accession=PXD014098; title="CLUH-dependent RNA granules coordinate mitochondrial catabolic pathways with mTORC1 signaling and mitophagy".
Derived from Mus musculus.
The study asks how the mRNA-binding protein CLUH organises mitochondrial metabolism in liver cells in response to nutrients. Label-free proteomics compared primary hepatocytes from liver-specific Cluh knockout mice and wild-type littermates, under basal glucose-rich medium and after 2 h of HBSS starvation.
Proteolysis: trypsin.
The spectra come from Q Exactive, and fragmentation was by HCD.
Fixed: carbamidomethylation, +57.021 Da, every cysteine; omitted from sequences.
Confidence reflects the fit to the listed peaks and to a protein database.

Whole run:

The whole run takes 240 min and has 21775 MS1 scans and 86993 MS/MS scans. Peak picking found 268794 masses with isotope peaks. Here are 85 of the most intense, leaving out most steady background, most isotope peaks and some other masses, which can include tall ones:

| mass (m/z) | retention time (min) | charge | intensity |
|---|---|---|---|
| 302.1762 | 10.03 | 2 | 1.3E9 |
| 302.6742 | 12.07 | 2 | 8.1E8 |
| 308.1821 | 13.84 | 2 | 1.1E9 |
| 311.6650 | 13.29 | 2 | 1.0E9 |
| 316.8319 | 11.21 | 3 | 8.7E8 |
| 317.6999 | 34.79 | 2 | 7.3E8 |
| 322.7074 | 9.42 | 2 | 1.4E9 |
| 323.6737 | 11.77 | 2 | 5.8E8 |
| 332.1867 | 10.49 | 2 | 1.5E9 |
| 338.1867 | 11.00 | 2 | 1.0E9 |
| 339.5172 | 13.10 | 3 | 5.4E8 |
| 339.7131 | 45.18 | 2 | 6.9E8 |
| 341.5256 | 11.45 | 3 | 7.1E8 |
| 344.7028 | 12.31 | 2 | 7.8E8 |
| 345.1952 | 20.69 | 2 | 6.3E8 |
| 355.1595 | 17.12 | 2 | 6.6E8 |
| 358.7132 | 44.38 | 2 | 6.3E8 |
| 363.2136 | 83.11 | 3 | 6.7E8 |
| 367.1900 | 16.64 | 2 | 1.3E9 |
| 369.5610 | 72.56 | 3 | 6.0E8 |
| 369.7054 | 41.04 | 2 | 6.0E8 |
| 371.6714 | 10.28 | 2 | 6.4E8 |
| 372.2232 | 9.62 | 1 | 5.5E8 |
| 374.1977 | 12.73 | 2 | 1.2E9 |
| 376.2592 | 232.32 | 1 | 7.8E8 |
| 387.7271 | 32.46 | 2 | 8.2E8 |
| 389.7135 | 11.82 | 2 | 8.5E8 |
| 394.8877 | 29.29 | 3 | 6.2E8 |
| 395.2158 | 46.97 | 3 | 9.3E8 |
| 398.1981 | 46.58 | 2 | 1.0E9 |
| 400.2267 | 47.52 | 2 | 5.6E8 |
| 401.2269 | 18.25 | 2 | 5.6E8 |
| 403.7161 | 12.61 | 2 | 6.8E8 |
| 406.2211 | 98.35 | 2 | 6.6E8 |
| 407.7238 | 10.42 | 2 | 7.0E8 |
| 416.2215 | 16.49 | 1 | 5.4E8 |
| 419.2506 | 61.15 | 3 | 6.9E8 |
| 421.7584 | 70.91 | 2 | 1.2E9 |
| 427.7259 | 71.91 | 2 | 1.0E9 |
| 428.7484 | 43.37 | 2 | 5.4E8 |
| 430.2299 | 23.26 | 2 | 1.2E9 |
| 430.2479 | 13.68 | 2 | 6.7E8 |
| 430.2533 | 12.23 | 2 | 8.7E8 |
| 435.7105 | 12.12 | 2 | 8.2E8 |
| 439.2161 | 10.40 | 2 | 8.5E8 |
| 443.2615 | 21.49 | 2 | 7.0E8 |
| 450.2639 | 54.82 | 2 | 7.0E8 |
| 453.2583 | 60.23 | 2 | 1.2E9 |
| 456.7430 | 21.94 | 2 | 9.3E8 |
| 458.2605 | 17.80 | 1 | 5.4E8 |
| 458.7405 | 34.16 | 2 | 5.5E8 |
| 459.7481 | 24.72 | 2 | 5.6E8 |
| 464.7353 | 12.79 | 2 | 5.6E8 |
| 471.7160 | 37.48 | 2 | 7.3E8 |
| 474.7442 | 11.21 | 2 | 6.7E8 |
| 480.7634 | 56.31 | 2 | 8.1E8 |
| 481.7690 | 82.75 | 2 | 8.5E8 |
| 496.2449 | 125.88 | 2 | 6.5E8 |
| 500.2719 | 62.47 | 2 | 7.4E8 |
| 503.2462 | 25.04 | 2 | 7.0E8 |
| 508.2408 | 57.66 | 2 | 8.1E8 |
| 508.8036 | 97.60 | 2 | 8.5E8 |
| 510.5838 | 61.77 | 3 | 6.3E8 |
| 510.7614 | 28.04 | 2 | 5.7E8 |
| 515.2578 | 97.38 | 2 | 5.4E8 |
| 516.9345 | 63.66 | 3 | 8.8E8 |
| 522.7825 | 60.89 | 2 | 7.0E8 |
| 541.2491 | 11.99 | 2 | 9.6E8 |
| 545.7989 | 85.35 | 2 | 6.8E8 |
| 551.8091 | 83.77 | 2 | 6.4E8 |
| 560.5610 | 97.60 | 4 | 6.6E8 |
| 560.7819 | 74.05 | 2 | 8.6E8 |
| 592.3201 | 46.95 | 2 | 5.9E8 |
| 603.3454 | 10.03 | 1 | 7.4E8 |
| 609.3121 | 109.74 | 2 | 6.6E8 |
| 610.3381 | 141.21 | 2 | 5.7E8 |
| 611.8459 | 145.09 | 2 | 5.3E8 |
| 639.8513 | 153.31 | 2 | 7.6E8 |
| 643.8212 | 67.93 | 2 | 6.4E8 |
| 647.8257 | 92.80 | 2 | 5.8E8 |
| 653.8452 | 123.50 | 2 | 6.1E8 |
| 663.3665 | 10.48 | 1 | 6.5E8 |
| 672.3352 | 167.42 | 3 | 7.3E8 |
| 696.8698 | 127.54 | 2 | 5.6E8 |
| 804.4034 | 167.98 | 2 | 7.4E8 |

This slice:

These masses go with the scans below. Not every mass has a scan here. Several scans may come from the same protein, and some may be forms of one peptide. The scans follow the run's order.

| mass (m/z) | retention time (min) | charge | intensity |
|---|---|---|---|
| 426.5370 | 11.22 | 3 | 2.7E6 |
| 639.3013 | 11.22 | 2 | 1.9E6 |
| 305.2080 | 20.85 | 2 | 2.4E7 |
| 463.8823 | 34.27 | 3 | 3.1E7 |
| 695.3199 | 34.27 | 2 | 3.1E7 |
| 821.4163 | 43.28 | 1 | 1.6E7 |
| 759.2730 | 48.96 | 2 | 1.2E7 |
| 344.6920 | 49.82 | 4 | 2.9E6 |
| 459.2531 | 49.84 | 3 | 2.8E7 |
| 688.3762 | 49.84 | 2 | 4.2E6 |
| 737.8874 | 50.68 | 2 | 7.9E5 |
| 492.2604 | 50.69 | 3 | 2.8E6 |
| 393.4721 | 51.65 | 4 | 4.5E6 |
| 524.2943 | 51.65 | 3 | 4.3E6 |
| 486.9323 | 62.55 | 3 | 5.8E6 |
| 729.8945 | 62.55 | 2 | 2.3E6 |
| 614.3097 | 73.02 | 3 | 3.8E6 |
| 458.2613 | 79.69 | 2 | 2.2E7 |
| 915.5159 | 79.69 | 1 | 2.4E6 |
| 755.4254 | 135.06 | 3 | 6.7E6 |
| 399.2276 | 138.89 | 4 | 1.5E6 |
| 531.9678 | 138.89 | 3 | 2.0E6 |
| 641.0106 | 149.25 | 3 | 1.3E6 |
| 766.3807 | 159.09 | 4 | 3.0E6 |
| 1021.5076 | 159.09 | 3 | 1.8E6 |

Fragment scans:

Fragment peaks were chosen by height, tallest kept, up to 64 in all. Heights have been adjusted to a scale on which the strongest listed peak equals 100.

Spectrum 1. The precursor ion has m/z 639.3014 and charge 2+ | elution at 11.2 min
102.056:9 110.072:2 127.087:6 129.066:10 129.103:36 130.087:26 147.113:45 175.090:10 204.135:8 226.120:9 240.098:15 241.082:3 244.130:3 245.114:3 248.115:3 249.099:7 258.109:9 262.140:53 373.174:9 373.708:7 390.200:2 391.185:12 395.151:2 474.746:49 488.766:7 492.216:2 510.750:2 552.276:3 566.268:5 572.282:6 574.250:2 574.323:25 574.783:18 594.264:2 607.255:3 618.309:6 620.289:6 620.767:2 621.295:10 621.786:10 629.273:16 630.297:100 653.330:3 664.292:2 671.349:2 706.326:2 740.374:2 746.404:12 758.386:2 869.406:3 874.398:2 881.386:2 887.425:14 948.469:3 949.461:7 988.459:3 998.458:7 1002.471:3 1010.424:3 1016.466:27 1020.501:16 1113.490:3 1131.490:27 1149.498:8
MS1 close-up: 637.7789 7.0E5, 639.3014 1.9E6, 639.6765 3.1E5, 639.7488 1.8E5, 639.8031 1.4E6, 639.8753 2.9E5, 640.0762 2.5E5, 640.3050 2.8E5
Best candidate: EQASRVSEEDK (prob. 99%)
Fragment annotation:
  102.056 a1
  129.103 y1-H2O
  130.087 y1-NH3
  147.113 y1
  240.098 b2-H2O
  241.082 b2-NH3
  244.130 y2-H2O
  245.114 y2-NH3
  258.109 b2
  262.140 y2
  373.174 y3-H2O
  391.185 y3
  510.750 y9^2
  566.268 y10-NH3^2
  572.282 b5
  574.783 y10^2
  607.255 y5
  630.297 precursor-H2O^2
  671.349 b6
  706.326 y6
  740.374 b7-H2O
  758.386 b7
  869.406 b8-H2O
  887.425 b8
  949.461 y8
  998.458 b9-H2O
  1016.466 b9
  1020.501 y9
  1113.490 b10-H2O
  1131.490 b10

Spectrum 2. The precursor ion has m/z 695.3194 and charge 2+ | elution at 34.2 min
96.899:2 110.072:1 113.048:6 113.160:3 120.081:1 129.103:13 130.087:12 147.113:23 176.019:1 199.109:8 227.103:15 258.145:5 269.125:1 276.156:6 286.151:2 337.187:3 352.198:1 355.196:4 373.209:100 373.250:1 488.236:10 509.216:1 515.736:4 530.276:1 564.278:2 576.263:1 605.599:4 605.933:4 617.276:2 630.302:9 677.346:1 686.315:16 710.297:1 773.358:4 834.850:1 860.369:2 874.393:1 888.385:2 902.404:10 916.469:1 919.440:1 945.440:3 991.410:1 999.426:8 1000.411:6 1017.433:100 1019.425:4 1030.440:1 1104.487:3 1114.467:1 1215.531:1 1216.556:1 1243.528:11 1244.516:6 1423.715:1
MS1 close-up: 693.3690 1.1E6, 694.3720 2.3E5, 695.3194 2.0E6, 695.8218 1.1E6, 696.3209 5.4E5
Best candidate: ERIMNEEDPEK (prob. 99%)
Fragment annotation:
  129.103 y1-H2O
  130.087 y1-NH3
  147.113 y1
  199.109 internal-PE-CO
  227.103 internal-PE
  258.145 y2-H2O
  269.125 b2-NH3
  276.156 y2
  286.151 b2
  355.196 y3-H2O
  373.209 y3
  488.236 y4
  509.216 b8^2
  530.276 b4
  617.276 y5
  686.315 precursor-H2O^2
  773.358 b6
  860.369 y7
  902.404 b7
  991.410 y8
  999.426 b8-H2O
  1000.411 b8-NH3
  1017.433 b8
  1104.487 y9
  1215.531 a10
  1243.528 b10

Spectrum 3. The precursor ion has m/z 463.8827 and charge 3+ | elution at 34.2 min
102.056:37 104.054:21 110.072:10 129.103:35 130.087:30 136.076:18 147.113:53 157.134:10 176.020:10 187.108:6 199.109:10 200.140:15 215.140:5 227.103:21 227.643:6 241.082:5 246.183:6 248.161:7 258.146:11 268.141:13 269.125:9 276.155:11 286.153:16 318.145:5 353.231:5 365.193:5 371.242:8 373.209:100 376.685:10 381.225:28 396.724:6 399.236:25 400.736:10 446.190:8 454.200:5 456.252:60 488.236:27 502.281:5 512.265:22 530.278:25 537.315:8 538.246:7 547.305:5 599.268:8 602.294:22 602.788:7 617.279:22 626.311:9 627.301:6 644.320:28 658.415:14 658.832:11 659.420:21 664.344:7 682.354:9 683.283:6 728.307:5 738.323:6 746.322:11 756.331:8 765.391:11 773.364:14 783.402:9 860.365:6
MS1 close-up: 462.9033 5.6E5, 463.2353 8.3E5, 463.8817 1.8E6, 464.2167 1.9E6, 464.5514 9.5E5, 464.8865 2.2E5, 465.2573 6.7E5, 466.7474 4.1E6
The same neutral mass as scan 2, at another charge and at about the same time. Recurring here: that scan's b4, b6, y1, y2, y3, y4, y5 and y7.
Best candidate: ERIMNEEDPEK (prob. 99%)
Fragment annotation:
  102.056 a1
  104.054 Imm-M
  129.103 y1-H2O
  130.087 y1-NH3
  147.113 y1
  187.108 y3^2
  199.109 internal-PE-CO
  227.103 internal-PE
  258.146 y2-H2O
  268.141 b2-H2O
  269.125 b2-NH3
  276.155 y2
  286.153 b2
  371.242 a3
  373.209 y3
  381.225 b3-H2O
  399.236 b3
  488.236 y4
  502.281 a4
  512.265 b4-H2O
  530.278 b4
  599.268 y5-H2O
  617.279 y5
  626.311 b5-H2O
  644.320 b5
  728.307 y6-H2O
  746.322 y6
  756.331 b6-NH3
  773.364 b6
  860.365 y7

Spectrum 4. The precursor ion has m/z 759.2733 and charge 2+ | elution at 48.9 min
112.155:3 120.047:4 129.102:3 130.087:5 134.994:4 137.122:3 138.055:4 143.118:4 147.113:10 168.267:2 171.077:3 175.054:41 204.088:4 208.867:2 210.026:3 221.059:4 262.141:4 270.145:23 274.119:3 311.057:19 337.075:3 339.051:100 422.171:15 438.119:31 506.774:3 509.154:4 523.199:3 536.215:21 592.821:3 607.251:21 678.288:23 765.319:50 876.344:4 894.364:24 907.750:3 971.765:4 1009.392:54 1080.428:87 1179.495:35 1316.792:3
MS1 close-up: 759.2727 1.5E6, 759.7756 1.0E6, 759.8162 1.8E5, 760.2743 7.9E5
Best candidate: not identified

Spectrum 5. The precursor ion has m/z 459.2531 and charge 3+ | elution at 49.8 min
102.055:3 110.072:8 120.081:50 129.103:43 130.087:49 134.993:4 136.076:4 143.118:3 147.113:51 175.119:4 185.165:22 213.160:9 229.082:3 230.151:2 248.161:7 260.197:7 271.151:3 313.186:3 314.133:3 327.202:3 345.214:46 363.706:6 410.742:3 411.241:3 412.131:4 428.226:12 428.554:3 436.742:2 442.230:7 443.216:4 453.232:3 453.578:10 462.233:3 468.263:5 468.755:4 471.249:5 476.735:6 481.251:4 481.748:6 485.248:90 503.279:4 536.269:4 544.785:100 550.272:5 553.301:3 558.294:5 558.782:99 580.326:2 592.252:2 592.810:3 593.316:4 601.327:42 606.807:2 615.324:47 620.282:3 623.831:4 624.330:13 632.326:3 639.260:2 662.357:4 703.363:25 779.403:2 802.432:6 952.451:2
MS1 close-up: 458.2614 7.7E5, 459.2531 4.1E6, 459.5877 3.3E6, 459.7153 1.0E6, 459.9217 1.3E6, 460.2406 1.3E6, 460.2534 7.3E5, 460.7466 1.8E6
Best candidate: NRARVEENFLK (prob. 99%)
Fragment annotation:
  102.055 Imm-E
  120.081 Imm-F
  129.103 y1-H2O
  130.087 y1-NH3
  147.113 y1
  260.197 y2
  271.151 b2
  363.706 b6^2
  428.226 b7^2
  453.578 precursor-NH3^3
  476.735 b8-NH3^2
  485.248 b8^2
  550.272 b9-NH3^2
  553.301 y9^2
  558.782 b9^2
  606.807 b10-NH3^2
  615.324 b10^2
  779.403 y6

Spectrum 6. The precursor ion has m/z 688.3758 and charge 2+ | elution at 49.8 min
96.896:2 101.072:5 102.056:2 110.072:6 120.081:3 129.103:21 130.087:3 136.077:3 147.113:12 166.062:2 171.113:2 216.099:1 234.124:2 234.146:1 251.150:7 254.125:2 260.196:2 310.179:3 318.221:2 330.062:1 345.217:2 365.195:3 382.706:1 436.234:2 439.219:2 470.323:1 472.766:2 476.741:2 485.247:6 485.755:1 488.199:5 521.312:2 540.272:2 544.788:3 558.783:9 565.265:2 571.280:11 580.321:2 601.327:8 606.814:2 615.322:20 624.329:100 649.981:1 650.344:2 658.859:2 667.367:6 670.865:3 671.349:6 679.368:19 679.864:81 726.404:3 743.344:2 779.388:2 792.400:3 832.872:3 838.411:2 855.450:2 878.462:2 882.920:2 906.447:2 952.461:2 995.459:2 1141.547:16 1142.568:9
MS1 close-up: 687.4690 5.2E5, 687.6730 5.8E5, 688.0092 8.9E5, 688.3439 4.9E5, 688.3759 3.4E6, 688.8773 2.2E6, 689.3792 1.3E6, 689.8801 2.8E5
The same neutral mass as scan 5, at another charge and at about the same time. Shared peaks include scan 5's b8^2, b9^2, b10^2, y1, y2 and y6.
Best candidate: NRARVEENFLK (prob. 99%)
Fragment annotation:
  102.056 Imm-E
  120.081 Imm-F
  129.103 y1-H2O
  130.087 y1-NH3
  147.113 y1
  254.125 b2-NH3
  260.196 y2
  476.741 b8-NH3^2
  485.247 b8^2
  521.312 y4
  544.788 y9-NH3^2
  558.783 b9^2
  580.321 b5-NH3
  606.814 b10-NH3^2
  615.322 b10^2
  650.344 y5
  679.368 precursor-H2O^2
  679.864 precursor-NH3^2
  726.404 b6
  779.388 y6
  838.411 b7-NH3
  855.450 b7
  878.462 y7
  952.461 b8-NH3
Apparently also in the isolation window: IHNAENIQPGEQKYEYK (3+, m/z 687.67): b2 251.150, y2 310.179, b3 365.195, b4 436.234, y3 439.219, b7 792.400, y9 1141.547

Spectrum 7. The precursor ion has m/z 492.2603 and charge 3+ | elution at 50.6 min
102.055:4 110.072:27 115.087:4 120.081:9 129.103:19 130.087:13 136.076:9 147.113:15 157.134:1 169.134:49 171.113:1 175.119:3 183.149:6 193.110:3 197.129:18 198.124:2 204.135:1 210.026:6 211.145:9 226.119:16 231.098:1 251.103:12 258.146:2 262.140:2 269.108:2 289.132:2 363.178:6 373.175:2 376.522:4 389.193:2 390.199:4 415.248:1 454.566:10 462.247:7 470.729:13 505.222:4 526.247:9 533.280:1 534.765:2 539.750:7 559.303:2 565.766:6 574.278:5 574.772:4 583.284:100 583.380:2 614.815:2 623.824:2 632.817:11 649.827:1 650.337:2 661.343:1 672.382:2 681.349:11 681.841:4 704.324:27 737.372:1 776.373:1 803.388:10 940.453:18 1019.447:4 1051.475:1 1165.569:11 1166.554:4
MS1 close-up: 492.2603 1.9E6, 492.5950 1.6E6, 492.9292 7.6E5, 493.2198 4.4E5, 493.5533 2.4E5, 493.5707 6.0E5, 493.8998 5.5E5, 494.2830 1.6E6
Best candidate: IPVPQHVAQDQDK (prob. 99%)
Fragment annotation:
  110.072 Imm-H
  129.103 y1-H2O
  130.087 y1-NH3
  147.113 y1
  169.134 internal-PV-CO
  171.113 internal-VA
  183.149 a2
  197.129 internal-PV
  198.124 internal-PQ-CO
  211.145 b2
  226.119 internal-PQ
  262.140 y2
  363.178 internal-PQH
  373.175 y3-NH3
  389.193 y10^3
  390.199 y3
  454.566 y12^3
  462.247 internal-VPQH
  470.729 y8^2
  505.222 y4
  526.247 y9-NH3^2
  534.765 y9^2
  559.303 internal-PVPQH
  574.278 y10-H2O^2
  574.772 y10-NH3^2
  583.284 y10^2
  632.817 y11^2
  661.343 internal-PQHVAQ
  672.382 b6
  681.349 y12^2
  704.324 y6
  803.388 y7
  940.453 y8
  1051.475 y9-NH3
  1165.569 y10

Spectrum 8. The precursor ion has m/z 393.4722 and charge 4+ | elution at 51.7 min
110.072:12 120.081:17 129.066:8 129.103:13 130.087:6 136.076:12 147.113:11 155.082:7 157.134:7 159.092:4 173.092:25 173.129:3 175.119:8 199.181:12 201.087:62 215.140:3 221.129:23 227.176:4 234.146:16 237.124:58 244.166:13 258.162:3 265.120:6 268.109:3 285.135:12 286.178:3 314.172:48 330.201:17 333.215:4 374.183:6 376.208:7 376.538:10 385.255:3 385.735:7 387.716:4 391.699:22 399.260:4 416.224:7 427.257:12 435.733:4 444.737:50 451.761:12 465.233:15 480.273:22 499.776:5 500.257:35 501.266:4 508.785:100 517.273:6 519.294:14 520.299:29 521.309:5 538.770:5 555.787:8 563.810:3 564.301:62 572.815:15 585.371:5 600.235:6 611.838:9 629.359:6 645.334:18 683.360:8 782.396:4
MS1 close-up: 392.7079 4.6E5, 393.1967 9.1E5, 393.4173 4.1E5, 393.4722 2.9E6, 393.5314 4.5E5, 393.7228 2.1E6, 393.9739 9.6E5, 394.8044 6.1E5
Best candidate: AELLQGGDSLRQRK (prob. 99%)
Fragment annotation:
  129.103 y1-H2O
  130.087 y1-NH3
  147.113 y1
  173.092 a2
  199.181 internal-LL-CO
  201.087 b2
  227.176 internal-LL
  286.178 a3
  314.172 b3
  385.735 y6-NH3^2
  399.260 a4
  427.257 b4
  451.761 y7^2
  480.273 y8^2
  499.776 y9-H2O^2
  508.785 y9^2
  563.810 y10-H2O^2
  564.301 y10-NH3^2
  572.815 y10^2
  629.359 y11^2

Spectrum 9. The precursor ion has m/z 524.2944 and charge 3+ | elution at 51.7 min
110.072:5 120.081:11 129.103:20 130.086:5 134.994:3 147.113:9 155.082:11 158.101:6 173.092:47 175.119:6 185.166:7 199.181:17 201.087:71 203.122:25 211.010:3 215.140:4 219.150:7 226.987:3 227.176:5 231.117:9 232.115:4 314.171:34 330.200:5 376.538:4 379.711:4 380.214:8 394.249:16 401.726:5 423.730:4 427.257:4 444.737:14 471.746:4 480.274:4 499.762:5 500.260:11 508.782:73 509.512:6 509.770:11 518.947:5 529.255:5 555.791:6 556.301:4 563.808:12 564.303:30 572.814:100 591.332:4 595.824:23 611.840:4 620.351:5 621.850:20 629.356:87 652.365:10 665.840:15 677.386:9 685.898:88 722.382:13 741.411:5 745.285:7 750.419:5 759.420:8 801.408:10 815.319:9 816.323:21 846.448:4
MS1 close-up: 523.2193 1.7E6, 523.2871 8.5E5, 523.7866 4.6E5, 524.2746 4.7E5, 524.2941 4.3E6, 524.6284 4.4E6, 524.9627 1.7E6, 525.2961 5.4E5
The same neutral mass as scan 8, at another charge and at about the same time. The peaks in common include scan 8's b2, b3, b4, y1, y8^2, y9^2, y10^2 and y11^2.
Best candidate: AELLQGGDSLRQRK (prob. 99%)
Fragment annotation:
  129.103 y1-H2O
  130.086 y1-NH3
  147.113 y1
  173.092 a2
  199.181 internal-LL-CO
  201.087 b2
  227.176 internal-LL
  314.171 b3
  394.249 y6^2
  427.257 b4
  480.274 y8^2
  508.782 y9^2
  563.808 y10-H2O^2
  564.303 y10-NH3^2
  572.814 y10^2
  620.351 y11-H2O^2
  629.356 y11^2
  677.386 y12-NH3^2
  685.898 y12^2
  741.411 y13-H2O^2
  750.419 y13^2

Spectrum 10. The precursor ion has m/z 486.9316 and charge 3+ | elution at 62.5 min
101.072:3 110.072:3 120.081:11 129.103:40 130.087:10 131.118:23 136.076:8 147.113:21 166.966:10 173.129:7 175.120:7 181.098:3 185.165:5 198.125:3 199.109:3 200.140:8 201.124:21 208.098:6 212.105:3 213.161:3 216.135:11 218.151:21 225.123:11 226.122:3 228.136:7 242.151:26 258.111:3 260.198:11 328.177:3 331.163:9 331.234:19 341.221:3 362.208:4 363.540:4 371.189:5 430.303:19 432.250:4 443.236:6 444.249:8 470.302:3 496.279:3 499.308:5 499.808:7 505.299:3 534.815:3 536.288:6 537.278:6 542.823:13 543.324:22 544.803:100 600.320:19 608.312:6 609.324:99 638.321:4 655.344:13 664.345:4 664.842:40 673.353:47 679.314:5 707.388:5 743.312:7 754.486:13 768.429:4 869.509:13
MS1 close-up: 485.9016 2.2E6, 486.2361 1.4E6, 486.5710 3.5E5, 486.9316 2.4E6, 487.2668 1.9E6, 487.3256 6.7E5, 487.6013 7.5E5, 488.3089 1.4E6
Best candidate: LQEPQRVASFQR (prob. 99%)
Fragment annotation:
  101.072 Imm-Q
  120.081 Imm-F
  175.120 y1
  225.123 b2-NH3
  242.151 b2
  258.111 internal-QE
  363.540 y9^3
  371.189 b3
  432.250 y7^2
  496.279 y8^2
  536.288 y9-NH3^2
  537.278 y4
  544.803 y9^2
  600.320 y10-H2O^2
  608.312 y5
  609.324 y10^2
  664.345 y11-H2O^2
  664.842 y11-NH3^2
  673.353 y11^2
  707.388 y6

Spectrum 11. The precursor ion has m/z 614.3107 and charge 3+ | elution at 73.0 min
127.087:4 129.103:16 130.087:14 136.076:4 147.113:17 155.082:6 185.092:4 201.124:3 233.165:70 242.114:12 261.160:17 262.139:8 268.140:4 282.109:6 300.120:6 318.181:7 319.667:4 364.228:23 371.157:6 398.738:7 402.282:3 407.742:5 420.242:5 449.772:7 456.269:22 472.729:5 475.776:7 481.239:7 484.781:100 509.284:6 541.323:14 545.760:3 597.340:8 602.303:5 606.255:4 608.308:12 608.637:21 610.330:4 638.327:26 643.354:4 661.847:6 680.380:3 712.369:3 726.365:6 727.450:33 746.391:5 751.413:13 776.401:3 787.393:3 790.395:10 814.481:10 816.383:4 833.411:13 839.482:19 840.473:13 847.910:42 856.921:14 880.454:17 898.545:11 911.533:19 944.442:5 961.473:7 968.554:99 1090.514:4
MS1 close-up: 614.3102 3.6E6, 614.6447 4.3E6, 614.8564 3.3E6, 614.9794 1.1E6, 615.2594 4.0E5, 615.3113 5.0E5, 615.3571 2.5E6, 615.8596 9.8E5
Best candidate: (-17.03)-QRIQELEQSAREQDK (prob. 99%)
Fragment annotation:
  129.103 y1-H2O
  130.087 y1-NH3
  147.113 y1
  262.139 y2
  268.140 b2
  319.667 b5^2
  472.729 y8-NH3^2
  481.239 y8^2
  509.284 b4
  545.760 y9^2
  602.303 y10^2
  608.308 precursor-H2O^3
  608.637 precursor-NH3^3
  610.330 a5
  638.327 b5
  661.847 b11^2
  726.365 b12^2
  751.413 b6
  787.393 y13^2
  790.395 b13^2
  816.383 y7-NH3
  833.411 y7
  847.910 b14^2
  880.454 b7
  944.442 y8-NH3
  961.473 y8
  1090.514 y9
Apparently also in the isolation window: FIGPSPEVVRK (2+, m/z 614.86): b2 261.160, b3 318.181, y3 402.282, y6 727.450, y7 814.481, y8 911.533, y9 968.554

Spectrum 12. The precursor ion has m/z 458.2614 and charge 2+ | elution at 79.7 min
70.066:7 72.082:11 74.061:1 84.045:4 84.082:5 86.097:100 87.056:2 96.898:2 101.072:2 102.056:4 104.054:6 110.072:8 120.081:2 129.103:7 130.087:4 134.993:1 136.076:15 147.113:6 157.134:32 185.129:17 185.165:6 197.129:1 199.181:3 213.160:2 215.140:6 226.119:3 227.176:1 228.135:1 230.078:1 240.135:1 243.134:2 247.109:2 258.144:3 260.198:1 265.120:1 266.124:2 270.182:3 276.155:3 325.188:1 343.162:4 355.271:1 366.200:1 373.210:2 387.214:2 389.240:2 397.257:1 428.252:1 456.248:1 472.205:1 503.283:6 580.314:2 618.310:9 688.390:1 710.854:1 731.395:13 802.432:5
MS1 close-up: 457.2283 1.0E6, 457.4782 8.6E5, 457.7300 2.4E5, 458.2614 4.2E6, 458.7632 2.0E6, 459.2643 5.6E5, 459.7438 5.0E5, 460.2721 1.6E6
Best candidate: LAIDNLEK (prob. 99%)
Fragment annotation:
  84.045 Imm-E-H2O
  84.082 Imm-K-NH3
  86.097 Imm-L/I
  87.056 Imm-N
  102.056 Imm-E
  129.103 y1-H2O
  130.087 y1-NH3
  147.113 y1
  157.134 a2
  185.129 b2
  215.140 internal-LE-CO
  228.135 internal-NL
  230.078 internal-DN
  243.134 internal-LE
  258.144 y2-H2O
  276.155 y2
  343.162 internal-IDN
  366.200 y6^2
  389.240 y3
  456.248 internal-IDNL
  472.205 internal-DNLE
  503.283 y4
  618.310 y5
  731.395 y6
  802.432 y7

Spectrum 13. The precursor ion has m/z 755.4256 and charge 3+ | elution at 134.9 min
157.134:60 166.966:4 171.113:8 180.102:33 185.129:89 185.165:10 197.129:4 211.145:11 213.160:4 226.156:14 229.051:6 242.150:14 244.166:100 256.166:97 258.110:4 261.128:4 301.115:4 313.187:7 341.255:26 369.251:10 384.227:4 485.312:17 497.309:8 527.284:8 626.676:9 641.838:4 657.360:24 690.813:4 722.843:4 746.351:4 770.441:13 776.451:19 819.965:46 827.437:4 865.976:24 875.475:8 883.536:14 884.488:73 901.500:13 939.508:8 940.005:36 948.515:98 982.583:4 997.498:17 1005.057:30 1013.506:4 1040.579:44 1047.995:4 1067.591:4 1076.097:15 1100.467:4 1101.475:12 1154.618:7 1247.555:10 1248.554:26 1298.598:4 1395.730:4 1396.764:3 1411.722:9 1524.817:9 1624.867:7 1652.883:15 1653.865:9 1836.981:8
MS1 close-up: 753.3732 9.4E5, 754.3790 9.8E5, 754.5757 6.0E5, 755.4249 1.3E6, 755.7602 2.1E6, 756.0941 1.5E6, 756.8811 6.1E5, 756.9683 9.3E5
Best candidate: LAAIQESGVERQVLLGDQIPK (prob. 99%)
Fragment annotation:
  157.134 a2
  171.113 internal-LG
  185.129 b2
  185.165 internal-VL-CO
  211.145 internal-IP
  213.160 internal-VL
  226.156 y2-H2O
  242.150 internal-IQ
  244.166 y2
  256.166 b3
  258.110 internal-QE
  301.115 internal-GDQ
  313.187 internal-AIQ
  341.255 a4
  369.251 b4
  384.227 internal-AAIQ
  485.312 y4
  497.309 b5
  641.838 b12^2
  657.360 y6
  770.441 y7
  776.451 y14^2
  819.965 y15^2
  875.475 y16-H2O^2
  883.536 y8
  884.488 y16^2
  939.508 y17-H2O^2
  940.005 y17-NH3^2
  948.515 y17^2
  1005.057 y18^2
  1040.579 y19^2
  1067.591 y20-NH3^2
  1076.097 y20^2
  1154.618 b11

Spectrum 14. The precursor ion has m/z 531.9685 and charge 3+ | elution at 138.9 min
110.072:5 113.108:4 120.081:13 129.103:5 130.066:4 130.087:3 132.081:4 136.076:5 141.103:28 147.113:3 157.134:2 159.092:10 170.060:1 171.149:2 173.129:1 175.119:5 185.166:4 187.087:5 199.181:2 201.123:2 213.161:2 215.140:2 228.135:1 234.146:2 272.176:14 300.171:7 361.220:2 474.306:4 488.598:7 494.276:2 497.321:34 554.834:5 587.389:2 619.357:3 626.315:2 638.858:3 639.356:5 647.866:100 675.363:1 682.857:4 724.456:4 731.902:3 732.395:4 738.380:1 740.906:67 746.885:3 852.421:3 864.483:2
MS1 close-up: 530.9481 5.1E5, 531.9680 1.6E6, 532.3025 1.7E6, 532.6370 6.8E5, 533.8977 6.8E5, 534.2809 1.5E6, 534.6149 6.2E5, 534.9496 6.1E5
Best candidate: IWGEDLRHLIVSR (prob. 99%)
Fragment annotation:
  110.072 Imm-H
  159.092 Imm-W
  175.119 y1
  185.166 internal-IV-CO
  213.161 internal-IV
  272.176 a2
  300.171 b2
  361.220 y3
  474.306 y4
  494.276 y12^3
  497.321 y8^2
  554.834 y9^2
  587.389 y5
  619.357 y10^2
  638.858 y11-H2O^2
  639.356 y11-NH3^2
  647.866 y11^2
  731.902 y12-H2O^2
  732.395 y12-NH3^2
  740.906 y12^2

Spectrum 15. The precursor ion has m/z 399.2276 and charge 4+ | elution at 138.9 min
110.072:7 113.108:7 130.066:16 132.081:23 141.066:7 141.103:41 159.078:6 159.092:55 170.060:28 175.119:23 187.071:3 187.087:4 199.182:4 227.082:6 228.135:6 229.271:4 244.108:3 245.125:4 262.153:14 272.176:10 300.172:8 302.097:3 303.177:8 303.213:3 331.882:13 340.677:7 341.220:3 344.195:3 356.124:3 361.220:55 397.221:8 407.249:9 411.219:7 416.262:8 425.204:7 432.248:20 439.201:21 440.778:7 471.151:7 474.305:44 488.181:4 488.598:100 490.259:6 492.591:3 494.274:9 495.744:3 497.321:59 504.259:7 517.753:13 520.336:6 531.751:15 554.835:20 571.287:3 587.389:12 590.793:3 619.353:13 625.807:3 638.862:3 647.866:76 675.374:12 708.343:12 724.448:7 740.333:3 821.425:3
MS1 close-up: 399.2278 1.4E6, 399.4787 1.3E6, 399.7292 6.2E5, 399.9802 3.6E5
The same neutral mass as scan 14, in a different charge state and at about the same time. Shared peaks include scan 14's y3, y4, y5, y8^2, y9^2, y10^2, y11^2 and y12^3.
Best candidate: IWGEDLRHLIVSR (prob. 99%)
Fragment annotation:
  110.072 Imm-H
  159.078 internal-GE-CO
  159.092 Imm-W
  175.119 y1
  187.071 internal-GE
  244.108 internal-WG
  245.125 y2-NH3
  262.153 y2
  272.176 a2
  300.172 b2
  302.097 internal-GED
  331.882 y8^3
  344.195 y3-NH3
  361.220 y3
  432.248 y11^3
  440.778 y7^2
  474.305 y4
  488.181 internal-WGED
  494.274 y12^3
  495.744 b8-NH3^2
  497.321 y8^2
  504.259 b8^2
  520.336 internal-LRHL
  554.835 y9^2
  587.389 y5
  619.353 y10^2
  638.862 y11-H2O^2
  647.866 y11^2
  724.448 y6

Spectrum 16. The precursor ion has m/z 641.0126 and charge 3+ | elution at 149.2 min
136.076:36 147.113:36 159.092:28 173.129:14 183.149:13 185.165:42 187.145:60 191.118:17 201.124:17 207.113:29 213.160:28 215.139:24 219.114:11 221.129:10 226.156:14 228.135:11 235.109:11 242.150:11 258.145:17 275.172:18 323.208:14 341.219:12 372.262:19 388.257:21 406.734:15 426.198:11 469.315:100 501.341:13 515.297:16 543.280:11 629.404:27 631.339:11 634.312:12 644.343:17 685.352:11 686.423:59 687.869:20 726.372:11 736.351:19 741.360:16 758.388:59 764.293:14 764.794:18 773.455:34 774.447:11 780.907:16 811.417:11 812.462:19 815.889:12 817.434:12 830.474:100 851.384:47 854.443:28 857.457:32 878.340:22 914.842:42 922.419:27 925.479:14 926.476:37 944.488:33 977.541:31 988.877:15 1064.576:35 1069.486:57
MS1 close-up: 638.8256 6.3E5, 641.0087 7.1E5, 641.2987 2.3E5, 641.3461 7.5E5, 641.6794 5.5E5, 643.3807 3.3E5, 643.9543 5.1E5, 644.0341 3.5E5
Best candidate: KWSIENVSFGSGGALLQK (prob. 99%)
Fragment annotation:
  147.113 y1
  159.092 Imm-W
  173.129 internal-SI-CO
  201.124 internal-SI
  207.113 internal-SF-CO
  235.109 internal-SF
  242.150 internal-LQ
  258.145 y2-NH3
  275.172 y2
  388.257 y3
  406.734 y9-H2O^2
  501.341 y4
  515.297 b4
  629.404 y6
  644.343 b5
  686.423 y7
  741.360 b6-NH3
  758.388 b6
  773.455 y8
  812.462 y9-H2O
  830.474 y9
  857.457 b7
  926.476 b8-H2O
  944.488 b8
  977.541 y10
  1064.576 y11
Apparently also in the isolation window: IVFADGNFWGR (2+, m/z 641.32): b2 213.160, y6 736.351, y7 851.384, y8 922.419, y9 1069.486

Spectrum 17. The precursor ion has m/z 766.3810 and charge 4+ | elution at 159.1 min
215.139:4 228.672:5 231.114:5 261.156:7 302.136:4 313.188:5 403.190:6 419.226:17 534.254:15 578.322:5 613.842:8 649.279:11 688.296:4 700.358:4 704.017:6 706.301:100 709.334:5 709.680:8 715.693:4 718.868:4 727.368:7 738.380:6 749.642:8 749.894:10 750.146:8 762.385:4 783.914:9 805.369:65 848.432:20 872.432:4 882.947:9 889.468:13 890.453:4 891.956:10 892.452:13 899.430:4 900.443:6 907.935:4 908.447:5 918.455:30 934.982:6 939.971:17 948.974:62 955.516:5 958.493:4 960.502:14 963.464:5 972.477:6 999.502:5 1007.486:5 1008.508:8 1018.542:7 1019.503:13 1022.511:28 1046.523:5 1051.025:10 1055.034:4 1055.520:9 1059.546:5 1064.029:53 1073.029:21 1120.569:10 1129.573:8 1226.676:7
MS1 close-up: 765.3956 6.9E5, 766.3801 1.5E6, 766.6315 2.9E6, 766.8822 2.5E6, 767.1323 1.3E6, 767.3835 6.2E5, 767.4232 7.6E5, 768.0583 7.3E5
Best candidate: LAQAWFNSHRELLESNFTLVGDDGTNK (prob. 99%)
Fragment annotation:
  215.139 internal-TL
  261.156 y2
  313.188 b3
  403.190 y8^2
  419.226 y4
  534.254 y5
  649.279 y6
  688.296 y7-H2O
  706.301 y7
  715.693 b18^3
  727.368 b12^2
  783.914 b13^2
  805.369 y8
  848.432 b14^2
  882.947 b15-H2O^2
  890.453 a8
  891.956 b15^2
  892.452 b15^2+i
  900.443 b8-H2O
  918.455 b8
  939.971 b16-H2O^2
  948.974 b16^2
  1019.503 y10
  1022.511 b17^2
  1064.029 b18-H2O^2
  1073.029 b18^2
  1120.569 b19-H2O^2
  1129.573 b19^2

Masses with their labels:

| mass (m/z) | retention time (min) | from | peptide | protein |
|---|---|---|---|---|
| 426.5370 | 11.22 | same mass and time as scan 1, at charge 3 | EQASRVSEEDK | Lars2 |
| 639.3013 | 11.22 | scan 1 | EQASRVSEEDK | Lars2 |
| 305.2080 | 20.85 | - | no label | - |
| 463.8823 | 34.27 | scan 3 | ERIMNEEDPEK | Ccdc47 |
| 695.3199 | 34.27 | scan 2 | ERIMNEEDPEK | Ccdc47 |
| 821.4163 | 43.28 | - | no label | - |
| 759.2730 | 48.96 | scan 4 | no label | - |
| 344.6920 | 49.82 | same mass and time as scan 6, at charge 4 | NRARVEENFLK | Ccdc47 |
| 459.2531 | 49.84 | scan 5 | NRARVEENFLK | Ccdc47 |
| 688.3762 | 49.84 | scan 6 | NRARVEENFLK | Ccdc47 |
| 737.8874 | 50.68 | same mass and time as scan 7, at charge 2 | IPVPQHVAQDQDK | Lars2 |
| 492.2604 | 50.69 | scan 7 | IPVPQHVAQDQDK | Lars2 |
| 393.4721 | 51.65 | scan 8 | AELLQGGDSLRQRK | Bnip1 |
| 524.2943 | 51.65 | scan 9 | AELLQGGDSLRQRK | Bnip1 |
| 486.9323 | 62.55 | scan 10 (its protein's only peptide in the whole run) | LQEPQRVASFQR | Sgpp1 (rests on one peptide) |
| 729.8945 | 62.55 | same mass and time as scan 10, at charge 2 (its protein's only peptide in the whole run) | LQEPQRVASFQR | Sgpp1 (rests on one peptide) |
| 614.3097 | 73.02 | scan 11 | (-17.03)-QRIQELEQSAREQDK | Bnip1 |
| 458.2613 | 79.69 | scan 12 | LAIDNLEK | Bnip1 |
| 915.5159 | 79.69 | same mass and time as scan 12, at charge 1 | LAIDNLEK | Bnip1 |
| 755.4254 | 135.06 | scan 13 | LAAIQESGVERQVLLGDQIPK | Psmb6 |
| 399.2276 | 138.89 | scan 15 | IWGEDLRHLIVSR | Nampt |
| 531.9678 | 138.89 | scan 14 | IWGEDLRHLIVSR | Nampt |
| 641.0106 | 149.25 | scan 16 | KWSIENVSFGSGGALLQK | Nampt |
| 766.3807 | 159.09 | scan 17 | LAQAWFNSHRELLESNFTLVGDDGTNK | Ccdc47 |
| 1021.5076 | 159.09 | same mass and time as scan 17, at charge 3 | LAQAWFNSHRELLESNFTLVGDDGTNK | Ccdc47 |

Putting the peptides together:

- Scans 1 and 7: 2 peptides of Probable leucine--tRNA ligase, mitochondrial (Lars2, Q8VDC0). These scans cover residues 68-78 and 852-864 of its 902 residues.
- Scans 2, 3, 5, 6 and 17: 3 peptides of PAT complex subunit CCDC47 (Ccdc47, Q9D024). These scans cover residues 163-189, 409-419 and 442-452 of its 483 residues.
- Scans 8, 9, 11 and 12: 3 peptides of Vesicle transport protein SEC20 (Bnip1, Q6QD59). These scans cover residues 56-70 and 104-125 of its 228 residues.
- Scans 14, 15 and 16: 2 peptides of Nicotinamide phosphoribosyltransferase (Nampt, Q99KQ4). These scans cover residues 290-302 and 372-389 of its 491 residues.